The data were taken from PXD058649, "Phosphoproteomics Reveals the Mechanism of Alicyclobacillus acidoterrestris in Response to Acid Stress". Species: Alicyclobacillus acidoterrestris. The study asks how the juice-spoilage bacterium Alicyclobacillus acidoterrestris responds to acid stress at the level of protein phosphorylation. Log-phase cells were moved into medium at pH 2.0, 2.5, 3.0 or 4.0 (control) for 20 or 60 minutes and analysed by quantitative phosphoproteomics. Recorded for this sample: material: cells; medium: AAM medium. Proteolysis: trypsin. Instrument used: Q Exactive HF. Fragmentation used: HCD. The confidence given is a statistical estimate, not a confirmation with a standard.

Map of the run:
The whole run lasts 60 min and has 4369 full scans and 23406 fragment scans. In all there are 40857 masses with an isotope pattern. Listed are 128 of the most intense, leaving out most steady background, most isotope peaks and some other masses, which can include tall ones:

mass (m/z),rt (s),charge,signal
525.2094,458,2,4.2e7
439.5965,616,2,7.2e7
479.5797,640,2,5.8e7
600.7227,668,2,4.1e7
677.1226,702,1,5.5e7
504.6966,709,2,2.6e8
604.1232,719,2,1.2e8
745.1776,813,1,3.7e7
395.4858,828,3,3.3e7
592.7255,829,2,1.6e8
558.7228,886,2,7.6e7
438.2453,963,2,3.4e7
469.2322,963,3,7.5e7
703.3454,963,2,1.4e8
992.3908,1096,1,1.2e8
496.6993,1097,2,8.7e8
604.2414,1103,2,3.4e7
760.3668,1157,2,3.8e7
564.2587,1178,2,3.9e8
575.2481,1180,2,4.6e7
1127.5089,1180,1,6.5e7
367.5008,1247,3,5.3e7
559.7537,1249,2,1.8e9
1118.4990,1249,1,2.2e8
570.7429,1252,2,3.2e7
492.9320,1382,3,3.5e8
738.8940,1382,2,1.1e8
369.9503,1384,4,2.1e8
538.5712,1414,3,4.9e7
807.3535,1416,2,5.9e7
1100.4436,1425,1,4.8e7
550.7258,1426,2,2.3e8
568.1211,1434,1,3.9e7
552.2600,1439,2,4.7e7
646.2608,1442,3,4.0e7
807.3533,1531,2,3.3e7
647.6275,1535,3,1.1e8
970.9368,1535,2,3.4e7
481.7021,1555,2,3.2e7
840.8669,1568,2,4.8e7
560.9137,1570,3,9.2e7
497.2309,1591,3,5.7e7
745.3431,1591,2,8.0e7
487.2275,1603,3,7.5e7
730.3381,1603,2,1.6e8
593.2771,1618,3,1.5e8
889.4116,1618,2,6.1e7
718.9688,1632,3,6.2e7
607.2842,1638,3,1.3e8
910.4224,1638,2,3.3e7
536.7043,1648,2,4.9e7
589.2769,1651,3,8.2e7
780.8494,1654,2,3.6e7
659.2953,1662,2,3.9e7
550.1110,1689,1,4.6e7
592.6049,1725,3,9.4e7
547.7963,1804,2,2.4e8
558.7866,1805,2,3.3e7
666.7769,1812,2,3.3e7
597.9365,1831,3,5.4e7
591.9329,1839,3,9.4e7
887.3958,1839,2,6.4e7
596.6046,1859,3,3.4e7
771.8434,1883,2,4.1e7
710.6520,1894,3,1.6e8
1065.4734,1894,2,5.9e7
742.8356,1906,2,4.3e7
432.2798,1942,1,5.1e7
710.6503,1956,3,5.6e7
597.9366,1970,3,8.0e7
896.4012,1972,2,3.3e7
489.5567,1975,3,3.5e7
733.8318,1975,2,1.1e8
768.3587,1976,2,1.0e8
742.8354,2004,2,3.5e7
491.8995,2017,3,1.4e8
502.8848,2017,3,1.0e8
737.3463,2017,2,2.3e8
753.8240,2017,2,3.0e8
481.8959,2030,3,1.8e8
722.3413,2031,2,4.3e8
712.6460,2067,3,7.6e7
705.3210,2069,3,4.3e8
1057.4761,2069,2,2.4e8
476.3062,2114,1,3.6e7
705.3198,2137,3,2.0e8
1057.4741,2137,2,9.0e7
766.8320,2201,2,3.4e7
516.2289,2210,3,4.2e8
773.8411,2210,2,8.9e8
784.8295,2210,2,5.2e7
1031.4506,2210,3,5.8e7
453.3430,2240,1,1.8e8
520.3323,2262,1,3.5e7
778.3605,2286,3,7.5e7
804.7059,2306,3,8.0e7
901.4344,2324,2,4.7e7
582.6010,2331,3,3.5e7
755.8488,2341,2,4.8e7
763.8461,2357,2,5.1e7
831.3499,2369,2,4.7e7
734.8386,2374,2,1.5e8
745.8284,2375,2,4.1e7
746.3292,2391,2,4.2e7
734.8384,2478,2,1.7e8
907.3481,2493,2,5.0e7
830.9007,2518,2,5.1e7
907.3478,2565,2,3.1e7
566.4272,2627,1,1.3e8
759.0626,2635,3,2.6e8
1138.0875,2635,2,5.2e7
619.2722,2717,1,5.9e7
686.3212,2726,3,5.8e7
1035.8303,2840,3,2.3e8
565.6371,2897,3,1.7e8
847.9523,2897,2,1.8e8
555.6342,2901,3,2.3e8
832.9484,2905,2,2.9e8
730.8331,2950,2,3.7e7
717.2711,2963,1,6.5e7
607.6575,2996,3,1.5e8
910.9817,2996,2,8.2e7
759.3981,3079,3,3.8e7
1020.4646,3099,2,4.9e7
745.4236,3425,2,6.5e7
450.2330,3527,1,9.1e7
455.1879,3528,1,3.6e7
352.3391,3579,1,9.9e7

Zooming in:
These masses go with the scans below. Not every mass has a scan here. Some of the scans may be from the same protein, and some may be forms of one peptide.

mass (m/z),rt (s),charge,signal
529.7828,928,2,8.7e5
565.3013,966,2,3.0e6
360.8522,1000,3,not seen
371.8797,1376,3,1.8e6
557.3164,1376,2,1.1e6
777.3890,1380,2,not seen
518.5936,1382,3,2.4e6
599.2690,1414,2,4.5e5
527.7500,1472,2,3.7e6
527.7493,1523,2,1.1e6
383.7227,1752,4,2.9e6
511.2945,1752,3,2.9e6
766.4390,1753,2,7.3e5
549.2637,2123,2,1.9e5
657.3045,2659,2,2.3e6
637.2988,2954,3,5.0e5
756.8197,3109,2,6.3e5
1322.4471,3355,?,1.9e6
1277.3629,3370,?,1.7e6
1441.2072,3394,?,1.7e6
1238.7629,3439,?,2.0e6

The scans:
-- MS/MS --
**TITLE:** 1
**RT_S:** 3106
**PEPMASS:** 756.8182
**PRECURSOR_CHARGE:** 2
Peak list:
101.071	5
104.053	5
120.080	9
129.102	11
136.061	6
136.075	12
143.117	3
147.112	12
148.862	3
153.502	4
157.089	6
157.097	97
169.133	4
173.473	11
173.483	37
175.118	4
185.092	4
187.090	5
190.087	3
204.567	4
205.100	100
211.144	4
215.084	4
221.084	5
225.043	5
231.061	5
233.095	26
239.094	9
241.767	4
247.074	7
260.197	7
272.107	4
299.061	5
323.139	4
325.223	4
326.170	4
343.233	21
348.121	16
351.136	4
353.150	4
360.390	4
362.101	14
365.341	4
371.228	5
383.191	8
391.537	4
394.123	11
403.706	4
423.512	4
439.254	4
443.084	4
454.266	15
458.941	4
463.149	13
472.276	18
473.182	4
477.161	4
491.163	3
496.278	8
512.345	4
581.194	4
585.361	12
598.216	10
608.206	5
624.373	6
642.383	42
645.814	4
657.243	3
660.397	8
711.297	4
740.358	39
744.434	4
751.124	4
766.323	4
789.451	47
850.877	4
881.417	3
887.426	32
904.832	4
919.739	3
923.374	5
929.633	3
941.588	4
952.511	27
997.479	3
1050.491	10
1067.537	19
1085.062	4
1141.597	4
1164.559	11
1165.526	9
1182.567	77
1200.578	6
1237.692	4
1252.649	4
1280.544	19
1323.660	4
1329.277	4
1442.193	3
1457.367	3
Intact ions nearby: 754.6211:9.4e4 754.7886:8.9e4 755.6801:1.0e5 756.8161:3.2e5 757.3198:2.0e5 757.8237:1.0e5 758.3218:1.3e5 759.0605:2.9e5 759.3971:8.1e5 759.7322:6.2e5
Candidate peptides:
1. TMDDYFGLET(ph)LK (99%)
Source protein: Small ribosomal subunit protein uS9 (rpsI, T0D2S4)
Labelled peaks:
205.10,a_2
1182.57,y_10-98
789.45,y_7-98
642.38,y_6-98
740.36,y_6
887.43,y_7
952.51,y_8-98
233.10,b_2
343.23,y_3-98
1280.54,y_10
1067.54,y_9-98
472.28,y_4-98
348.12,b_3
362.10,int. MDD
463.15,b_4
136.08,imm(Y)
585.36,y_5-98
147.11,y_1
129.10,y_1-18
394.12,int. DDY
1050.49,y_8
1165.53,y_9
120.08,imm(F)
247.07,int. MD
260.20,y_2
608.21,b_5-18
231.06,int. DD
104.05,imm(M)
215.08,b_2-18

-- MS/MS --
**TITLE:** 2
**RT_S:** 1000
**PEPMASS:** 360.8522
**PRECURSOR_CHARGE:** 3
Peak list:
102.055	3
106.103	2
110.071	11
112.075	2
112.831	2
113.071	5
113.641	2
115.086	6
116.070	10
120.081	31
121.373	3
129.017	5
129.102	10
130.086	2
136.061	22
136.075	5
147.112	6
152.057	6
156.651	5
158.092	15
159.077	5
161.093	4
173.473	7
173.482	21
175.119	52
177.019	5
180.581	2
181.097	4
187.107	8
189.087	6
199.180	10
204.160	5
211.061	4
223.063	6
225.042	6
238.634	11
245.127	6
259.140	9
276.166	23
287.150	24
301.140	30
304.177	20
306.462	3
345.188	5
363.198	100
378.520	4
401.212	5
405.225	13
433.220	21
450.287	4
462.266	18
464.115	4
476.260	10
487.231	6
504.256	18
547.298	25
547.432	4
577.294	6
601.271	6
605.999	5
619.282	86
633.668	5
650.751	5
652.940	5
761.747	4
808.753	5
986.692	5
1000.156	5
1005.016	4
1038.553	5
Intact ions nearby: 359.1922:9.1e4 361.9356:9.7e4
Candidate peptides:
1. FREADVSTR (99%)
Source protein: Biotin carboxylase (accC, T0C7L7)
Labelled peaks:
363.20,y_3
619.28,b_5
175.12,y_1
120.08,imm(F)
301.14,b_5-18^2
287.15,b_2-17
276.17,y_2
433.22,b_3
304.18,b_2
504.26,b_4
462.27,y_4
158.09,y_1-17
405.23,a_3
476.26,a_4
259.14,y_2-17
187.11,int. VS
189.09,int. ST
601.27,b_5-18
577.29,y_5
487.23,b_4-17
345.19,y_3-18
161.09,int. ST-28
102.06,imm(E)

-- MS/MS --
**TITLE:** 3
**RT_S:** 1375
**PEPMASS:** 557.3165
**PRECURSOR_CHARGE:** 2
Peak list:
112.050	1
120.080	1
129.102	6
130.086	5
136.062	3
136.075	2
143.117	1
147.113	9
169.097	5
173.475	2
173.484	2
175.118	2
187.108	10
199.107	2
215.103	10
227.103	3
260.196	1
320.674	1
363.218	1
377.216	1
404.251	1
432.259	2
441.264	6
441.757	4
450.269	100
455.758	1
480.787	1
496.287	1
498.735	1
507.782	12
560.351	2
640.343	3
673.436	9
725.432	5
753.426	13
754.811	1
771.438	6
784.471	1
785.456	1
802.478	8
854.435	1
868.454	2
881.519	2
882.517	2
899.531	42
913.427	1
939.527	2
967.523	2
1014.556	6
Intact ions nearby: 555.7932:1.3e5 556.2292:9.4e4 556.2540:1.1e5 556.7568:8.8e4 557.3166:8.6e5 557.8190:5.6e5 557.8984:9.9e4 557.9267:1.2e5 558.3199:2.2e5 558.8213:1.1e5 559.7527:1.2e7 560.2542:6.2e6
Candidate peptides:
1. VDPELRGSLK (99%)
Source protein: Small ribosomal subunit protein uS9 (rpsI, T0D2S4)
Labelled peaks:
450.27,y_8^2
899.53,y_8
507.78,y_9^2
187.11,a_2
215.10,b_2
673.44,y_6
147.11,y_1
802.48,y_7
129.10,y_1-18
1014.56,y_9
441.26,y_8-18^2
130.09,y_1-17
441.76,y_8-17^2
227.10,int. PE
640.34,int. PELRGS
939.53,a_9
967.52,b_9
199.11,int. PE-28
881.52,y_8-18
560.35,y_5
784.47,y_7-18
260.20,y_2
854.44,b_8
785.46,y_7-17
496.29,int. PELR
404.25,y_4

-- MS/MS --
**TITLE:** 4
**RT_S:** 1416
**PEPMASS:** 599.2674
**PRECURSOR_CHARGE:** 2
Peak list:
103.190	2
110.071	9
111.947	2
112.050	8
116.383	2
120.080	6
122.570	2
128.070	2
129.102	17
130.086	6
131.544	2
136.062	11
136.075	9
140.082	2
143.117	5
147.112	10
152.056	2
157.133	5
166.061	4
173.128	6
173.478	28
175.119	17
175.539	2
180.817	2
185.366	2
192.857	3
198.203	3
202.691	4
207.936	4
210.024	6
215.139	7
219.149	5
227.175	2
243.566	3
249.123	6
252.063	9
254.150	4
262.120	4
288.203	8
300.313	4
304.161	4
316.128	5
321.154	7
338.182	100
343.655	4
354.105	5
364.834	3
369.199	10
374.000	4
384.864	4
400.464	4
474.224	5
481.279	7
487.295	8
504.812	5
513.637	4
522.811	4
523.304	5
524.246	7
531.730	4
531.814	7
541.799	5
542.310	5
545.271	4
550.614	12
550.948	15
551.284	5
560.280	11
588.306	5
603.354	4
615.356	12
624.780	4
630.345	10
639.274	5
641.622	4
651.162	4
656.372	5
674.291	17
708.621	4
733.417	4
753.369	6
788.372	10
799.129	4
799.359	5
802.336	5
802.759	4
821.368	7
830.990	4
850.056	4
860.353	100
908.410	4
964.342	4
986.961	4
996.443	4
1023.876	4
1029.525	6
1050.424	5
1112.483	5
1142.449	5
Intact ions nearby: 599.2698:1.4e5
Candidate peptides:
1. (pyro)-QAGRYDADYR (99%)
Source protein: Uroporphyrinogen decarboxylase (hemE, T0DN60)
Labelled peaks:
860.35,b_8
338.18,y_2
175.12,y_1
674.29,b_6
136.08,imm(Y)
524.25,y_4
321.15,y_2-17
802.34,y_6
639.27,y_5

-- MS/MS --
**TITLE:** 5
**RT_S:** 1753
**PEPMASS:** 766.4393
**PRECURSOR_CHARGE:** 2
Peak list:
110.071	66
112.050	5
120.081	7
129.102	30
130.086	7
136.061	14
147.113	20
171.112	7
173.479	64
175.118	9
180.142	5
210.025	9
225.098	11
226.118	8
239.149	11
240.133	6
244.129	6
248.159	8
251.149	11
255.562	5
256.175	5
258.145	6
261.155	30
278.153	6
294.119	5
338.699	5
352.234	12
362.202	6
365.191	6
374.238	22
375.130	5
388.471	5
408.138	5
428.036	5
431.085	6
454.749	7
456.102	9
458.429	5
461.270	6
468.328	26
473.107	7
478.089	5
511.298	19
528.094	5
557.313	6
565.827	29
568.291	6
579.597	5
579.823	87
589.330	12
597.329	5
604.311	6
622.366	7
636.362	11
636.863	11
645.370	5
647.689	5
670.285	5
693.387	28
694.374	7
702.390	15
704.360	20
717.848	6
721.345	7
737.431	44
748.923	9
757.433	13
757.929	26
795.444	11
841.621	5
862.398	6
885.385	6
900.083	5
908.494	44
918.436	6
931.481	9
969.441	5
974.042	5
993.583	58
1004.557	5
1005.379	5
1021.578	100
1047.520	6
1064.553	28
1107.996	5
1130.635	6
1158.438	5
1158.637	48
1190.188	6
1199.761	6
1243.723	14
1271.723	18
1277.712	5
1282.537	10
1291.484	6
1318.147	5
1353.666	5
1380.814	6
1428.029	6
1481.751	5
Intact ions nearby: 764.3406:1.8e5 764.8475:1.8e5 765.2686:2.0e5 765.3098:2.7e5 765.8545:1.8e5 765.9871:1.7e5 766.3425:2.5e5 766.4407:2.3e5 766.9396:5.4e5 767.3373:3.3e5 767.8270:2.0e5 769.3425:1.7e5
Candidate peptides:
1. VRLVPGDGNIHINK (99%)
Source protein: Small ribosomal subunit protein uS9 (rpsI, T0D2S4)
Labelled peaks:
1021.58,b_10
579.82,b_11^2
110.07,imm(H)
993.58,a_10
1158.64,b_11
737.43,b_7
908.49,b_9
129.10,y_1-18
261.16,y_2
1064.55,y_10
693.39,b_13^2
468.33,b_4
757.93,p-17^2
374.24,y_3
147.11,y_1
511.30,y_4
1271.72,b_12
1243.72,a_12
757.43,p-18^2
352.23,b_3-17
636.86,b_12^2+i
795.44,y_7
251.15,int. IH
636.36,b_12^2
239.15,b_2-17
454.75,b_9^2
130.09,y_1-17
1130.64,a_11
244.13,y_2-17
365.19,int. NIH
1047.52,y_10-17
256.18,b_2
1004.56,b_10-17

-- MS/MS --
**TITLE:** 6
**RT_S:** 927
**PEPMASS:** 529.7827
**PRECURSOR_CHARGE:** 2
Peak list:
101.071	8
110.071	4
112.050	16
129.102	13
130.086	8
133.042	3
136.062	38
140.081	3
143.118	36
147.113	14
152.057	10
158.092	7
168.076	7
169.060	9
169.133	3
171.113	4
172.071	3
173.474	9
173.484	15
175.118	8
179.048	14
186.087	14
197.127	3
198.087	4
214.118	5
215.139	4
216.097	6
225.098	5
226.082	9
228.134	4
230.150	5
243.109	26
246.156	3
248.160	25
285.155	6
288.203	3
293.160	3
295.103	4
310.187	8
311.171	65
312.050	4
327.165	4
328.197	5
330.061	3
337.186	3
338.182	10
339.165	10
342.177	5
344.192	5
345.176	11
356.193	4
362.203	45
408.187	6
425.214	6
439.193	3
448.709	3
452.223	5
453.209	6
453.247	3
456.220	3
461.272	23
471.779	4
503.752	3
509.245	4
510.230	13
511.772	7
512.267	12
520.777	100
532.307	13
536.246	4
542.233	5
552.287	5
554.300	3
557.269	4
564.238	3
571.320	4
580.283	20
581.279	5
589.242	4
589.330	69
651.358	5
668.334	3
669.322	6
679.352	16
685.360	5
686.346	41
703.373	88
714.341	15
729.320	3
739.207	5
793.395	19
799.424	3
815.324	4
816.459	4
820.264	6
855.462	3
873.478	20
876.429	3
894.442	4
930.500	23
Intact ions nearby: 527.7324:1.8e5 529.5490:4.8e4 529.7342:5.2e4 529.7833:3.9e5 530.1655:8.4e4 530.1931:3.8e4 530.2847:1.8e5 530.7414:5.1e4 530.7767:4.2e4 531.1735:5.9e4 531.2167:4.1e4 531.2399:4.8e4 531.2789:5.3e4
Candidate peptides:
1. QGGINGAVNTK (99%)
Source protein: succinate dehydrogenase (sdhA, T0BYA7)
Labelled peaks:
520.78,p-18^2
703.37,y_7
589.33,y_6
362.20,y_3
686.35,y_7-17
143.12,int. GI-28
243.11,b_3
248.16,y_2
930.50,y_10
461.27,y_4
580.28,b_7-18
873.48,y_9
793.40,b_9-18
679.35,b_8-18
147.11,y_1
186.09,b_2
129.10,y_1-18
510.23,b_6-17
532.31,y_5
345.18,y_3-17
339.17,b_4-17
338.18,b_4-18
169.06,b_2-17
226.08,b_3-17
101.07,a_1
130.09,y_1-17
168.08,b_2-18
158.09,a_2
453.21,b_5-17
216.10,int. NT
285.16,int. GIN
214.12,int. VN
328.20,a_4
452.22,b_5-18
225.10,b_3-18
685.36,y_7-18
230.15,y_2-18
344.19,y_3-18
342.18,int. GGIN
571.32,y_6-18
816.46,y_8
894.44,b_10-18
198.09,int. NT-18
228.13,int. IN
356.19,b_4
509.25,b_6-18
171.11,int. GI
172.07,int. NG
855.46,y_9-18
799.42,y_8-17

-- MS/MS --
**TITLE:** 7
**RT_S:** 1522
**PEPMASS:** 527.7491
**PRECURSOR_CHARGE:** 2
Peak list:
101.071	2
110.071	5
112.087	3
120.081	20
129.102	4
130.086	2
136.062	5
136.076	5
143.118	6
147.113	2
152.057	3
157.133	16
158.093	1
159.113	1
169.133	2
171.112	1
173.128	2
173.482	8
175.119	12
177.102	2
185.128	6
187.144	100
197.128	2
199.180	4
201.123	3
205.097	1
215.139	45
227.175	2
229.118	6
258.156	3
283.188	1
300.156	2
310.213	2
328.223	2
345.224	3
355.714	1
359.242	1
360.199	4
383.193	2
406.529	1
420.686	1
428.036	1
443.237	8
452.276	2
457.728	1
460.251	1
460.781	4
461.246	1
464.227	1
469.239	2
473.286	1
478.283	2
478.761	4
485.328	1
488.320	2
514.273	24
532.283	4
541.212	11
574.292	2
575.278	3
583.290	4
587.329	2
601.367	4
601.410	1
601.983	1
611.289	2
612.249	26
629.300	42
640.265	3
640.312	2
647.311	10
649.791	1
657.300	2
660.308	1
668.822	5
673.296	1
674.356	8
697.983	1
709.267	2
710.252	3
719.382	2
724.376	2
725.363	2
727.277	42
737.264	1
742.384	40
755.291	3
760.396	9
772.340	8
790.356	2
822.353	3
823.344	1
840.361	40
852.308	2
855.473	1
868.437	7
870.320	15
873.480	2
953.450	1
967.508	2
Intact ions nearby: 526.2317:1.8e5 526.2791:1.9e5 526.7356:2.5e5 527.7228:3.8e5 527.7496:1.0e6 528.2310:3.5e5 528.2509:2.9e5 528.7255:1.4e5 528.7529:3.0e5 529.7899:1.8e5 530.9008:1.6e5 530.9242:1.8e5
Candidate peptides:
1. TLIDAGQT(ph)R (99%)
Source protein: Methyl-accepting chemotaxis protein (K1I37_16155, T0BDN8)
Labelled peaks:
187.14,a_2
215.14,b_2
629.30,y_6-98
727.28,y_6
742.38,y_7-98
840.36,y_7
612.25,y_5
514.27,y_5-98
175.12,y_1
541.21,y_4
443.24,y_4-98
229.12,int. ID
478.76,p-98^2
199.18,int. LI-28
201.12,int. ID-28
710.25,y_6-17
112.09,imm(R-17)
822.35,y_7-18
258.16,y_2-98
101.07,imm(Q)
310.21,b_3-18
709.27,y_6-18
300.16,int. IDA
328.22,b_3
227.18,int. LI
197.13,b_2-18
953.45,y_8
158.09,y_1-17
420.69,y_7^2
855.47,y_8-98

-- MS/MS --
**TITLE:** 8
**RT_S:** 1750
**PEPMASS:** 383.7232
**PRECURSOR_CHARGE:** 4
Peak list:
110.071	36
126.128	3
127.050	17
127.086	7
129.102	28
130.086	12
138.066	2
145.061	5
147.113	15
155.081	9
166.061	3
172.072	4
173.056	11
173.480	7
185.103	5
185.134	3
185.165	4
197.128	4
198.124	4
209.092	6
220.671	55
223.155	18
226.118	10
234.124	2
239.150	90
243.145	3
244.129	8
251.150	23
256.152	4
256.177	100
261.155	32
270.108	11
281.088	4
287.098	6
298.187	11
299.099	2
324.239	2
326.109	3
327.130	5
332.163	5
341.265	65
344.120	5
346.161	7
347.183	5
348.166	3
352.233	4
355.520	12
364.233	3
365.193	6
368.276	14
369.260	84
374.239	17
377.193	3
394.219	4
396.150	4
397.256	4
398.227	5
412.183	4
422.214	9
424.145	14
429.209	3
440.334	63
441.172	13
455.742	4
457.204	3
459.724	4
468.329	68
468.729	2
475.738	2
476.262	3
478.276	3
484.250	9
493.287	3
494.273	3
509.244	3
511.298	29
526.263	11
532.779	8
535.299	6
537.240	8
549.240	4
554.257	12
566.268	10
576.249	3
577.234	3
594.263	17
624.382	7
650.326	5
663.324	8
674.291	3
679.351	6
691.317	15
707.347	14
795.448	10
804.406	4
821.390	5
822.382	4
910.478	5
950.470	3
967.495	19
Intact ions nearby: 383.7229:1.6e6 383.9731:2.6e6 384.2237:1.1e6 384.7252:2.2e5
The same neutral mass as scan 5, in a different charge state and at about the same time. Shared peaks include scan 5's b_2, b_4, y_1, y_2, y_3, y_4 and y_7.
Candidate peptides:
1. VRLVPGDGNIHINK (99%)
Source protein: Small ribosomal subunit protein uS9 (rpsI, T0D2S4)
Labelled peaks:
256.18,b_2
239.15,b_2-17
369.26,b_3
468.33,b_4
341.27,a_3
440.33,a_4
110.07,imm(H)
261.16,y_2
511.30,y_4
129.10,y_1-18
251.15,int. IH
967.50,y_9
223.16,int. IH-28
374.24,y_3
147.11,y_1
441.17,int. PGDGN
355.52,y_10^3
130.09,y_1-17
554.26,int. PGDGNI
173.06,int. GD
270.11,int. PGD
795.45,y_7
422.21,int. GNIH
484.25,y_9^2
155.08,int. PG
244.13,y_2-17
532.78,y_10^2
127.09,int. PG-28
624.38,y_5
287.10,int. DGN
365.19,int. NIH
145.06,int. GD-28
327.13,int. PGDG
344.12,int. GDGN
398.23,y_7^2
910.48,y_8
352.23,b_3-17
172.07,int. GN
256.15,y_4^2
197.13,int. VP
455.74,y_8^2
364.23,int. IHI
185.13,b_3^2
243.15,y_2-18
478.28,y_13^3
494.27,y_4-17
493.29,y_4-18
950.47,y_9-17
475.74,y_9-17^2

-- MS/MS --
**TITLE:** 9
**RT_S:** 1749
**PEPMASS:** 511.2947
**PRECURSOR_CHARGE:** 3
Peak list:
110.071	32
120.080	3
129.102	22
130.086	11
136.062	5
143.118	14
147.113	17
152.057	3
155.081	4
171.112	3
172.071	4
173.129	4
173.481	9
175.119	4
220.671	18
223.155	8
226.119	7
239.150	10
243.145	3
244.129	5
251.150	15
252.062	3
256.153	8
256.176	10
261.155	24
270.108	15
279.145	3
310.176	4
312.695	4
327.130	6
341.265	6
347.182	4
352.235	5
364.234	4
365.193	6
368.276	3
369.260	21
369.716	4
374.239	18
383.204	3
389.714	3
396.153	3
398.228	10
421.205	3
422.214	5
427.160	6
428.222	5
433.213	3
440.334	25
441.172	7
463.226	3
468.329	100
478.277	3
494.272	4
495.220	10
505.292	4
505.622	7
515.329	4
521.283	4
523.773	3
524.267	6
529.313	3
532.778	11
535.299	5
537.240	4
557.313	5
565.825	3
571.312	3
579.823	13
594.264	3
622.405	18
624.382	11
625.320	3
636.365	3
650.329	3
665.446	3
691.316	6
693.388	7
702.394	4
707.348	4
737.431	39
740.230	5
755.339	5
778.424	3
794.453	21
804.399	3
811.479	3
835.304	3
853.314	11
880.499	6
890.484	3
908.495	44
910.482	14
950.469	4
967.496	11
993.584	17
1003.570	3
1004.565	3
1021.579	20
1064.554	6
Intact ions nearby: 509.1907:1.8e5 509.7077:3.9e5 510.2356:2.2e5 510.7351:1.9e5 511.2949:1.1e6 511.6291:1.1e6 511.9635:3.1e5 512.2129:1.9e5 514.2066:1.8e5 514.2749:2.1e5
The same neutral mass as scan 8, at another charge and at about the same time. Recurring here: that scan's y_2, y_3, y_4^2, y_5, y_7^2, y_8, y_9 and y_10^2.
Candidate peptides:
1. VRLVPGDGNIHINK (99%)
Source protein: Small ribosomal subunit protein uS9 (rpsI, T0D2S4)
Labelled peaks:
468.33,b_4
908.50,b_9
737.43,b_7
110.07,imm(H)
440.33,a_4
261.16,y_2
129.10,y_1-18
794.45,b_8
369.26,b_3
1021.58,b_10
622.41,b_6
374.24,y_3
147.11,y_1
993.58,a_10
270.11,int. PGD
251.15,int. IH
910.48,y_8
579.82,b_11^2
130.09,y_1-17
624.38,y_5
967.50,y_9
532.78,y_10^2
256.18,b_2
239.15,b_2-17
398.23,y_7^2
256.15,y_4^2
223.16,int. IH-28
505.62,p-17^3
693.39,b_13^2
441.17,int. PGDGN
365.19,int. NIH
880.50,a_9
524.27,y_10-17^2
1064.55,y_10
341.27,a_3
327.13,int. PGDG
244.13,y_2-17
422.21,int. GNIH
352.24,b_3-17
950.47,y_9-17
369.72,y_6^2
364.23,int. IHI
312.70,y_5^2
494.27,y_4-17
172.07,int. GN
155.08,int. PG
505.29,p-18^3
523.77,y_10-18^2
778.42,y_7-17
389.71,y_7-17^2
636.37,b_12^2
120.08,b_2-17^2
1004.57,b_10-18+i
243.15,y_2-18
890.48,b_9-18
571.31,b_11-17^2
478.28,int. NIHI
1003.57,b_10-18

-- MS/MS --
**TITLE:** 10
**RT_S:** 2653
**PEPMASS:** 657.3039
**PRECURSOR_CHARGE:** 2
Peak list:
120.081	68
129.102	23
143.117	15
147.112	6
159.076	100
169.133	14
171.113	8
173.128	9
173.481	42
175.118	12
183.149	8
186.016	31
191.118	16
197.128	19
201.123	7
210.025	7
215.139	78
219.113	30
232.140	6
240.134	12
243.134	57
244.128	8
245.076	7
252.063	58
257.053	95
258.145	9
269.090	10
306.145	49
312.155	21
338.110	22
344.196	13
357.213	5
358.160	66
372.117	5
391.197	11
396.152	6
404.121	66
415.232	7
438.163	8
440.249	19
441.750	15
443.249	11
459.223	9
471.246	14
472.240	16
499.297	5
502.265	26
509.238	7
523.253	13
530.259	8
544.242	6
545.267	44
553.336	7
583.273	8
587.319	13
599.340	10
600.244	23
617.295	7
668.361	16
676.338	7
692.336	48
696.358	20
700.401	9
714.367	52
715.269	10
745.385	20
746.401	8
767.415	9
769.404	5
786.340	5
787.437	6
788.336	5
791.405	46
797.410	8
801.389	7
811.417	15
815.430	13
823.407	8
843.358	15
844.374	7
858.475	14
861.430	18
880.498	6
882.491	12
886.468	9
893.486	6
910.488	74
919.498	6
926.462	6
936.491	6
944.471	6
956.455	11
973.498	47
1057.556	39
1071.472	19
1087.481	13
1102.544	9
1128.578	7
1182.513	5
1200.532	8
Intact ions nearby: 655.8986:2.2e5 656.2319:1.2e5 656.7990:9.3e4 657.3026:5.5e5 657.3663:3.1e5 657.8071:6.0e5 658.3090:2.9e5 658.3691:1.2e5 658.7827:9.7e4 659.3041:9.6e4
Candidate peptides:
1. LEDLKDPVFAS(ph) (99%)
Source protein: Fumarate hydratase class I (K1I37_05340, T0BXR2)
Labelled peaks:
159.08,y_2-98
257.05,y_2
215.14,a_2
910.49,b_8
120.08,imm(F)
358.16,b_3
404.12,y_3
243.13,b_2
714.37,b_6
306.15,y_3-98
973.50,y_9-98
1057.56,b_9
186.02,y_1
219.11,int. FA
502.27,y_5-98
600.24,y_5
312.16,int. DPV
745.39,y_7-98
696.36,b_6-18
440.25,int. KDPV
1071.47,y_9
197.13,int. PV
472.24,int. DLKD
191.12,int. FA-28
843.36,y_7
811.42,b_7
858.48,y_8-98
169.13,int. PV-28
471.25,b_4
344.20,int. PVF
882.49,a_8
443.25,a_4
956.46,y_8
715.27,y_6
599.34,b_5
459.22,int. DPVF
1102.54,y_10-98
244.13,int. KD
415.23,int. PVFA
245.08,int. ED
617.30,y_6-98
357.21,int. DLK
1182.51,y_10-18

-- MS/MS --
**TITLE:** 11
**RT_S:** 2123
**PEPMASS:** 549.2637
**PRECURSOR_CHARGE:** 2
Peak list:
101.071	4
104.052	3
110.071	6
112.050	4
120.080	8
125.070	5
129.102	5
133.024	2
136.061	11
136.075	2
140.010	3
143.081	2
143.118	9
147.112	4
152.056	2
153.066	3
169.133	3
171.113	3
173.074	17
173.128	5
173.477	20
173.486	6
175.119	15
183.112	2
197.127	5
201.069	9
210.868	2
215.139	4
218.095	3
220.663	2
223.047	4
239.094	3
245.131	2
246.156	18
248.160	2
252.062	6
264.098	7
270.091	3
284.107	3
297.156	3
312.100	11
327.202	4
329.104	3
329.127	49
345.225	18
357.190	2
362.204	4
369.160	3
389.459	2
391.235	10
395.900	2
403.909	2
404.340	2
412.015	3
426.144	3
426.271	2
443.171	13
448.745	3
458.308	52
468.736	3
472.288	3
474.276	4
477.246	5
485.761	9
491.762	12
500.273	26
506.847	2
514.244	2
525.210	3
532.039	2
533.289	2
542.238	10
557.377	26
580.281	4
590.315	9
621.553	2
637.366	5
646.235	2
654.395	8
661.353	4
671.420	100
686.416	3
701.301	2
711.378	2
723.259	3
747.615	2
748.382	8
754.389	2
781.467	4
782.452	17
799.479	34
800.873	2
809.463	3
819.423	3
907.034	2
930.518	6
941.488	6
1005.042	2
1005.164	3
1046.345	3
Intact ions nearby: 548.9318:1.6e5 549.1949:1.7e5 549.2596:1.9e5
Candidate peptides:
1. S(ph)MQNVLVAR (99%)
Source protein: GspE/PulE family protein (K1I37_03660, T0CXN6)
Labelled peaks:
671.42,y_6
458.31,y_4
329.13,b_3-98
799.48,y_7
557.38,y_5
500.27,p-98^2
246.16,y_2
345.23,y_3
782.45,y_7-17
175.12,y_1
443.17,b_4-98
542.24,b_5-98
143.12,int. VA-28
201.07,b_2-98
654.40,y_6-17
930.52,y_8
327.20,int. NVL
101.07,imm(Q)
104.05,imm(M)
140.01,a_1
171.11,int. VA
754.39,b_7-98
426.27,int. NVLV

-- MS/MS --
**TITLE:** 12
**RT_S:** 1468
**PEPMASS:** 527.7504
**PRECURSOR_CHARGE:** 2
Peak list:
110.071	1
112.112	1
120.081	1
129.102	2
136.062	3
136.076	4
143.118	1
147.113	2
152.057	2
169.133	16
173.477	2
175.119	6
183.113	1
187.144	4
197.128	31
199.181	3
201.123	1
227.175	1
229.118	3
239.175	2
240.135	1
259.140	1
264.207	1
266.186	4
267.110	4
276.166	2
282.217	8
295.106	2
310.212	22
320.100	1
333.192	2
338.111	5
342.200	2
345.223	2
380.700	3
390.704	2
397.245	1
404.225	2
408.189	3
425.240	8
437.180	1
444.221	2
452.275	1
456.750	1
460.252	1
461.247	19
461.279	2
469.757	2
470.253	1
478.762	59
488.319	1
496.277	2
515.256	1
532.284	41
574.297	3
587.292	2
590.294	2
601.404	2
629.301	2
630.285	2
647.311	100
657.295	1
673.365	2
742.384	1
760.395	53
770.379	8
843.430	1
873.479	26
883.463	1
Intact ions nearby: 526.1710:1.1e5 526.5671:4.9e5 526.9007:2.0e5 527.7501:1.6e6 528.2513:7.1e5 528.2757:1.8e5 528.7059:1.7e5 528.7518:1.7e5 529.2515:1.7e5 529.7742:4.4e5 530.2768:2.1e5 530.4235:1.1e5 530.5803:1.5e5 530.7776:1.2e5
Candidate peptides:
1. T(ph)LIDAGQTR (99%)
Source protein: Methyl-accepting chemotaxis protein (K1I37_16155, T0BDN8)
Labelled peaks:
647.31,y_6
478.76,p-98^2
760.40,y_7
532.28,y_5
197.13,b_2-98
873.48,y_8
310.21,b_3-98
461.25,y_4
425.24,b_4-98
175.12,y_1
267.11,a_2
199.18,int. LI-28
380.70,y_7^2
408.19,b_3
229.12,int. ID
404.23,y_3
496.28,b_5-98
444.22,y_4-17
630.29,y_6-17
629.30,y_6-18
276.17,y_2
295.11,b_2
342.20,int. LID
259.14,y_2-17
201.12,int. ID-28
227.18,int. LI
742.38,y_7-18
515.26,y_5-17

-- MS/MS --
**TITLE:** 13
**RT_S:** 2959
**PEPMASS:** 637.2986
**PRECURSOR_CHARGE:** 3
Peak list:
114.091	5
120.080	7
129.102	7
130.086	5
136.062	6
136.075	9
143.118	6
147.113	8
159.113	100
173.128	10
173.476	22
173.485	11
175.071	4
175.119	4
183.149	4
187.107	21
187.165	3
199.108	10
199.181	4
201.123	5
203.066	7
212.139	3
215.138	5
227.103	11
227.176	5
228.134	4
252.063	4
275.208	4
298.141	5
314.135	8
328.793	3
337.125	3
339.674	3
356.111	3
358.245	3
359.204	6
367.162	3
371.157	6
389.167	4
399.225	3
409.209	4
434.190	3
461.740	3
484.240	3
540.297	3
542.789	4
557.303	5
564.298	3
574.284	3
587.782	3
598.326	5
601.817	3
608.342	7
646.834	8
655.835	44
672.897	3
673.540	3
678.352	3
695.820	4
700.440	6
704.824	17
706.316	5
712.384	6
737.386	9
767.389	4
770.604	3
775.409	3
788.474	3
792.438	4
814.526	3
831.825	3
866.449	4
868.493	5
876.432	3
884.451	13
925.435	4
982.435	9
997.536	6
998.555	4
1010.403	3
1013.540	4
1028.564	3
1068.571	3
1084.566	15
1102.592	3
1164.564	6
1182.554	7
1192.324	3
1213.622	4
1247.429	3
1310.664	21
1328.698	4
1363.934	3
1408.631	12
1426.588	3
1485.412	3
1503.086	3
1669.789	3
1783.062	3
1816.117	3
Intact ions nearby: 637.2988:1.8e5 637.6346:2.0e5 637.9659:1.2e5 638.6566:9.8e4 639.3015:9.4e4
Candidate peptides:
1. SVDSLPESLFESYT(ph)KK (55%)
2. SVDSLPESLFES(ph)YTKK (40%)
Source protein: succinate dehydrogenase (sdhA, T0BYA7)
Labelled peaks (first sequence):
159.11,a_2
655.84,y_11-98^2
1310.66,y_11-98
187.11,b_2
704.82,y_11^2
1084.57,y_9-98
884.45,y_7-98
1408.63,y_11
227.10,int. PE
173.13,int. SL-28
199.11,int. PE-28
982.44,y_7
136.08,imm(Y)
737.39,y_6-98
314.14,int. PES
147.11,y_1
120.08,imm(F)
129.10,y_1-18
203.07,int. DS
1182.55,y_9
608.34,y_5-98
997.54,y_8-98
712.38,y_12-98^2
371.16,b_4-18
201.12,int. SL
706.32,y_5
130.09,y_1-17
1213.62,y_10-98
695.82,y_11-18^2
175.07,int. DS-28
389.17,b_4
275.21,y_2
542.79,y_9-98^2
358.25,y_3-98
574.28,int. PESLF
484.24,b_5-18

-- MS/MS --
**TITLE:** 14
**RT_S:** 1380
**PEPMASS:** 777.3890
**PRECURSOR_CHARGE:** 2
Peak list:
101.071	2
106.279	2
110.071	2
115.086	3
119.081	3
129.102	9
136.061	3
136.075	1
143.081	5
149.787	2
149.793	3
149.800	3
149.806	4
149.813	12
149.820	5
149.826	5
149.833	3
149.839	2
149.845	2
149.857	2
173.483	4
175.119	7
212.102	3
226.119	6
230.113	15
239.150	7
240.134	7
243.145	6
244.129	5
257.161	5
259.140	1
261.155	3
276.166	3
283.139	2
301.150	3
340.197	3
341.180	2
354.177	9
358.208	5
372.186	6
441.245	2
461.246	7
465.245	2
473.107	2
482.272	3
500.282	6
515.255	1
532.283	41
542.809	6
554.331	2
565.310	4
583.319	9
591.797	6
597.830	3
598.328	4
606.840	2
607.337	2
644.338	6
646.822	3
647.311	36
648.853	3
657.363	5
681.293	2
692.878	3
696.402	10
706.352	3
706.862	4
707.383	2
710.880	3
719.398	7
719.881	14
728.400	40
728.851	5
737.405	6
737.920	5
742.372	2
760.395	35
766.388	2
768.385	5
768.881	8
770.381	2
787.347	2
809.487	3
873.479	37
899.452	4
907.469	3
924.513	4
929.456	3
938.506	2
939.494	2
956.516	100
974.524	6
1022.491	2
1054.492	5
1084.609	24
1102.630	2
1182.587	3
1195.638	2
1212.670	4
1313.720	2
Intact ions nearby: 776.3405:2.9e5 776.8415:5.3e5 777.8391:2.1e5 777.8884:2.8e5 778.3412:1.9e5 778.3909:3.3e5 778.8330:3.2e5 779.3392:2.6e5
Against scan 12, this peptide measures about 499.28 Da heavier. The peaks in common include scan 12's y_1, y_2, y_4, y_5, y_6, y_7 and y_8. Moved by the same mass: that scan's b_3 to 907.47 (b_8 here).
Candidate peptides:
1. AATQKT(ph)LIDAGQTR (99%)
Source protein: Methyl-accepting chemotaxis protein (K1I37_16155, T0BDN8)
Labelled peaks:
956.52,y_9-98
532.28,y_5
728.40,p-98^2
873.48,y_8
647.31,y_6
760.40,y_7
1084.61,y_10-98
230.11,int. TQ
696.40,b_7-98
354.18,b_4-18
583.32,b_6-98
768.88,p-17^2
175.12,y_1
461.25,y_4
500.28,b_5
542.81,y_10-98^2
591.80,y_10^2
372.19,b_4
226.12,b_3-18
657.36,y_12-98^2
143.08,b_2
768.39,p-18^2
244.13,b_3
358.21,int. TQK
1054.49,y_9
257.16,int. QK
1212.67,y_11-98
924.51,b_9-98
706.35,y_12^2
809.49,b_8-98
1182.59,y_10
212.10,int. TQ-18
115.09,a_2
276.17,y_2
340.20,int. TQK-18
646.82,y_11-18^2
301.15,int. ATQ
692.88,y_13-98^2
482.27,b_5-18
907.47,b_8
101.07,imm(Q)
607.34,y_11-98^2+i
681.29,b_6
283.14,int. ATQ-18
606.84,y_11-98^2
1313.72,y_12-98
1022.49,b_9
515.26,y_5-17
259.14,y_2-17

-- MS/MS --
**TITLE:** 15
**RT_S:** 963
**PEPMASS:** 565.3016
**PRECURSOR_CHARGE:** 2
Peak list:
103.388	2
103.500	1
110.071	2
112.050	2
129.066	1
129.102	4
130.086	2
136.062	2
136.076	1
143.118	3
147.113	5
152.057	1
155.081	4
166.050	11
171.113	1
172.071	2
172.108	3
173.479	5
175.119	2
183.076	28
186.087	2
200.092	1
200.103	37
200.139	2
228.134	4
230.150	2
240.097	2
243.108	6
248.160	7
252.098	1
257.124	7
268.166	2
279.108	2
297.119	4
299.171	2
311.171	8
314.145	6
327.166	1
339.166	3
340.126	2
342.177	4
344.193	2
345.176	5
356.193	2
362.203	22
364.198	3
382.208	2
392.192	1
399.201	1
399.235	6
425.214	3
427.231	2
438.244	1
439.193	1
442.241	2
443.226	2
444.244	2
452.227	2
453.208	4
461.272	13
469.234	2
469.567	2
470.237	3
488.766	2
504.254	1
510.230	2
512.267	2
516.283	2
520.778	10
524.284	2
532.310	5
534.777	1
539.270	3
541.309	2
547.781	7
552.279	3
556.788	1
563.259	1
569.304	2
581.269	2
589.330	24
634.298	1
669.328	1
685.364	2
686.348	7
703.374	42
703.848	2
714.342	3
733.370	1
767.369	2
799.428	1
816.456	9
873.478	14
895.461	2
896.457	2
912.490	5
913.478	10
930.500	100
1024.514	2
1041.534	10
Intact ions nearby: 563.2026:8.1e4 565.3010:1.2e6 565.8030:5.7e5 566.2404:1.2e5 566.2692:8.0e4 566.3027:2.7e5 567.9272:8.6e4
Against scan 6, the neutral mass is about 71.04 Da heavier. The peaks in common include that scan's y_3, y_4, y_5, y_6, y_7, y_8, y_9 and y_10. Shifted by that mass: that scan's b_2 to 257.12 (b_3 here), b_3 to 314.15 (b_4 here), b_4 to 427.23 (b_5 here).
Candidate peptides:
1. AQGGINGAVNTK (99%)
Source protein: succinate dehydrogenase (sdhA, T0BYA7)
Labelled peaks:
930.50,y_10
703.37,y_7
200.10,b_2
183.08,b_2-17
589.33,y_6
362.20,y_3
873.48,y_9
461.27,y_4
913.48,y_10-17
520.78,y_11-18^2
1041.53,y_11-17
816.46,y_8
686.35,y_7-17
257.12,b_3
248.16,y_2
314.15,b_4
399.24,a_5
243.11,int. QGG
532.31,y_5
147.11,y_1
345.18,y_3-17
912.49,y_10-18
297.12,b_4-17
129.10,y_1-18
342.18,int. GGIN
228.13,int. IN
172.11,a_2
143.12,int. GI-28
186.09,int. QG
356.19,int. QGGI
427.23,b_5
240.10,b_3-17
344.19,y_3-18
200.14,int. IN-28
444.24,y_4-17
130.09,y_1-17
581.27,b_7-17
685.36,y_7-18
230.15,y_2-18
172.07,int. NG
669.33,b_8
556.79,p-17^2
129.07,int. GA
799.43,y_8-17
171.11,int. GI

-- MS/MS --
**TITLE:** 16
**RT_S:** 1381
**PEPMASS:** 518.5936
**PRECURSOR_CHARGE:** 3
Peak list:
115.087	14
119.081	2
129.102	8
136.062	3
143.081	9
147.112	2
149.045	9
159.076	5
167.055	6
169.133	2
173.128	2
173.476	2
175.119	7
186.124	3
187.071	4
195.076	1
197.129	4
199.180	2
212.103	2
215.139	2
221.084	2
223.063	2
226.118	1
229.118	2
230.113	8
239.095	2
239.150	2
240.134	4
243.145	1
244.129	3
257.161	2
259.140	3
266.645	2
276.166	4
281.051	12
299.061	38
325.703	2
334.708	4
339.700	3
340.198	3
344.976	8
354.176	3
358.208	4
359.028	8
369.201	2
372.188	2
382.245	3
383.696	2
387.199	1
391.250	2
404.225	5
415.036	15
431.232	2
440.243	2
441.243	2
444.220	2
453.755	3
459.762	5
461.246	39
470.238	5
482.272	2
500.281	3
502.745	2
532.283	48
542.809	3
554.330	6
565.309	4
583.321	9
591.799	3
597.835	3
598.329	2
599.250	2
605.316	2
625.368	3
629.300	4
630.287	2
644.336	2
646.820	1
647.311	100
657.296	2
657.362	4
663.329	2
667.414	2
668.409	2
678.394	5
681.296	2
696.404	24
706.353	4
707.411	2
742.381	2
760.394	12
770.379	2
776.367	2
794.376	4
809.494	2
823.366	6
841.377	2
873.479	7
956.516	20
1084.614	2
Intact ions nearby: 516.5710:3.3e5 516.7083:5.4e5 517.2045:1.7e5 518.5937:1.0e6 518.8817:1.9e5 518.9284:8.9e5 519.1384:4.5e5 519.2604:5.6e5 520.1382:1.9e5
The same neutral mass as scan 14, in a different charge state and at about the same time. Recurring here: scan 14's y_2, y_4, y_5, y_6, y_7, y_8, y_10^2 and y_12^2.
Candidate peptides:
1. AATQKT(ph)LIDAGQTR (99%)
Source protein: Methyl-accepting chemotaxis protein (K1I37_16155, T0BDN8)
Labelled peaks:
647.31,y_6
532.28,y_5
461.25,y_4
696.40,b_7-98
956.52,y_9-98
115.09,a_2
760.39,y_7
143.08,b_2
583.32,b_6-98
230.11,int. TQ
175.12,y_1
873.48,y_8
159.08,int. DA-28
404.23,y_3
657.36,y_12-98^2
629.30,y_6-18
187.07,int. DA
706.35,y_12^2
794.38,b_7
358.21,int. TQK
276.17,y_2
591.80,y_10^2
542.81,y_10-98^2
244.13,b_3
340.20,int. TQK-18
259.14,y_2-17
500.28,b_5
354.18,b_4-18
630.29,y_6-17
809.49,b_8-98
681.30,b_6
1084.61,y_10-98
257.16,int. QK
229.12,int. ID
444.22,y_4-17
776.37,b_7-18
482.27,b_5-18
212.10,int. TQ-18
742.38,y_7-18
266.65,y_5^2
502.75,b_9-18^2
372.19,b_4
226.12,b_3-18
646.82,y_11-18^2
387.20,y_3-17

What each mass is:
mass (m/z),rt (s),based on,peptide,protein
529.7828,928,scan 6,QGGINGAVNTK,sdhA
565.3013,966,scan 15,AQGGINGAVNTK,sdhA
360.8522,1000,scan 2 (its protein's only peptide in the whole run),FREADVSTR,accC (rests on one peptide)
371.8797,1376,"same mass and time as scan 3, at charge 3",VDPELRGSLK,rpsI
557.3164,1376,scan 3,VDPELRGSLK,rpsI
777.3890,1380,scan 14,AATQKT(ph)LIDAGQTR,Methyl-accepting chemotaxis protein (T0BDN8)
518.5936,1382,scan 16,AATQKT(ph)LIDAGQTR,Methyl-accepting chemotaxis protein (T0BDN8)
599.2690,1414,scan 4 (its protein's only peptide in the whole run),(pyro)-QAGRYDADYR,hemE (rests on one peptide)
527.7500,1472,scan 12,T(ph)LIDAGQTR,Methyl-accepting chemotaxis protein (T0BDN8)
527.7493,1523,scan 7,TLIDAGQT(ph)R,Methyl-accepting chemotaxis protein (T0BDN8)
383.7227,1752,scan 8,VRLVPGDGNIHINK,rpsI
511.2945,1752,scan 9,VRLVPGDGNIHINK,rpsI
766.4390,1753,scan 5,VRLVPGDGNIHINK,rpsI
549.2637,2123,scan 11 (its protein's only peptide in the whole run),S(ph)MQNVLVAR,GspE/PulE family protein (T0CXN6) (rests on one peptide)
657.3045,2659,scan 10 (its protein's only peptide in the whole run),LEDLKDPVFAS(ph),Fumarate hydratase class I (T0BXR2) (rests on one peptide)
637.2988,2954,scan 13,SVDSLPESLFESYT(ph)KK (site uncertain),sdhA
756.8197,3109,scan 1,TMDDYFGLET(ph)LK,rpsI
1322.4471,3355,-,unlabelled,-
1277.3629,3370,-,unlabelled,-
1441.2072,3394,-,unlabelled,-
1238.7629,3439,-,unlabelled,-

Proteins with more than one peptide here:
- Scans 1, 3, 5, 8 and 9: 3 peptides of Small ribosomal subunit protein uS9 (rpsI, T0D2S4). These scans cover residues 19-32, 34-45 and 90-99 of its 130 residues.
- Scans 6, 13 and 15: 3 peptides of succinate dehydrogenase (sdhA, T0BYA7). These scans cover residues 45-56 and 416-431 of its 586 residues.
- Scans 7, 12, 14 and 16: 2 peptides of Methyl-accepting chemotaxis protein (K1I37_16155, T0BDN8). These scans cover residues 573-586 of its 641 residues.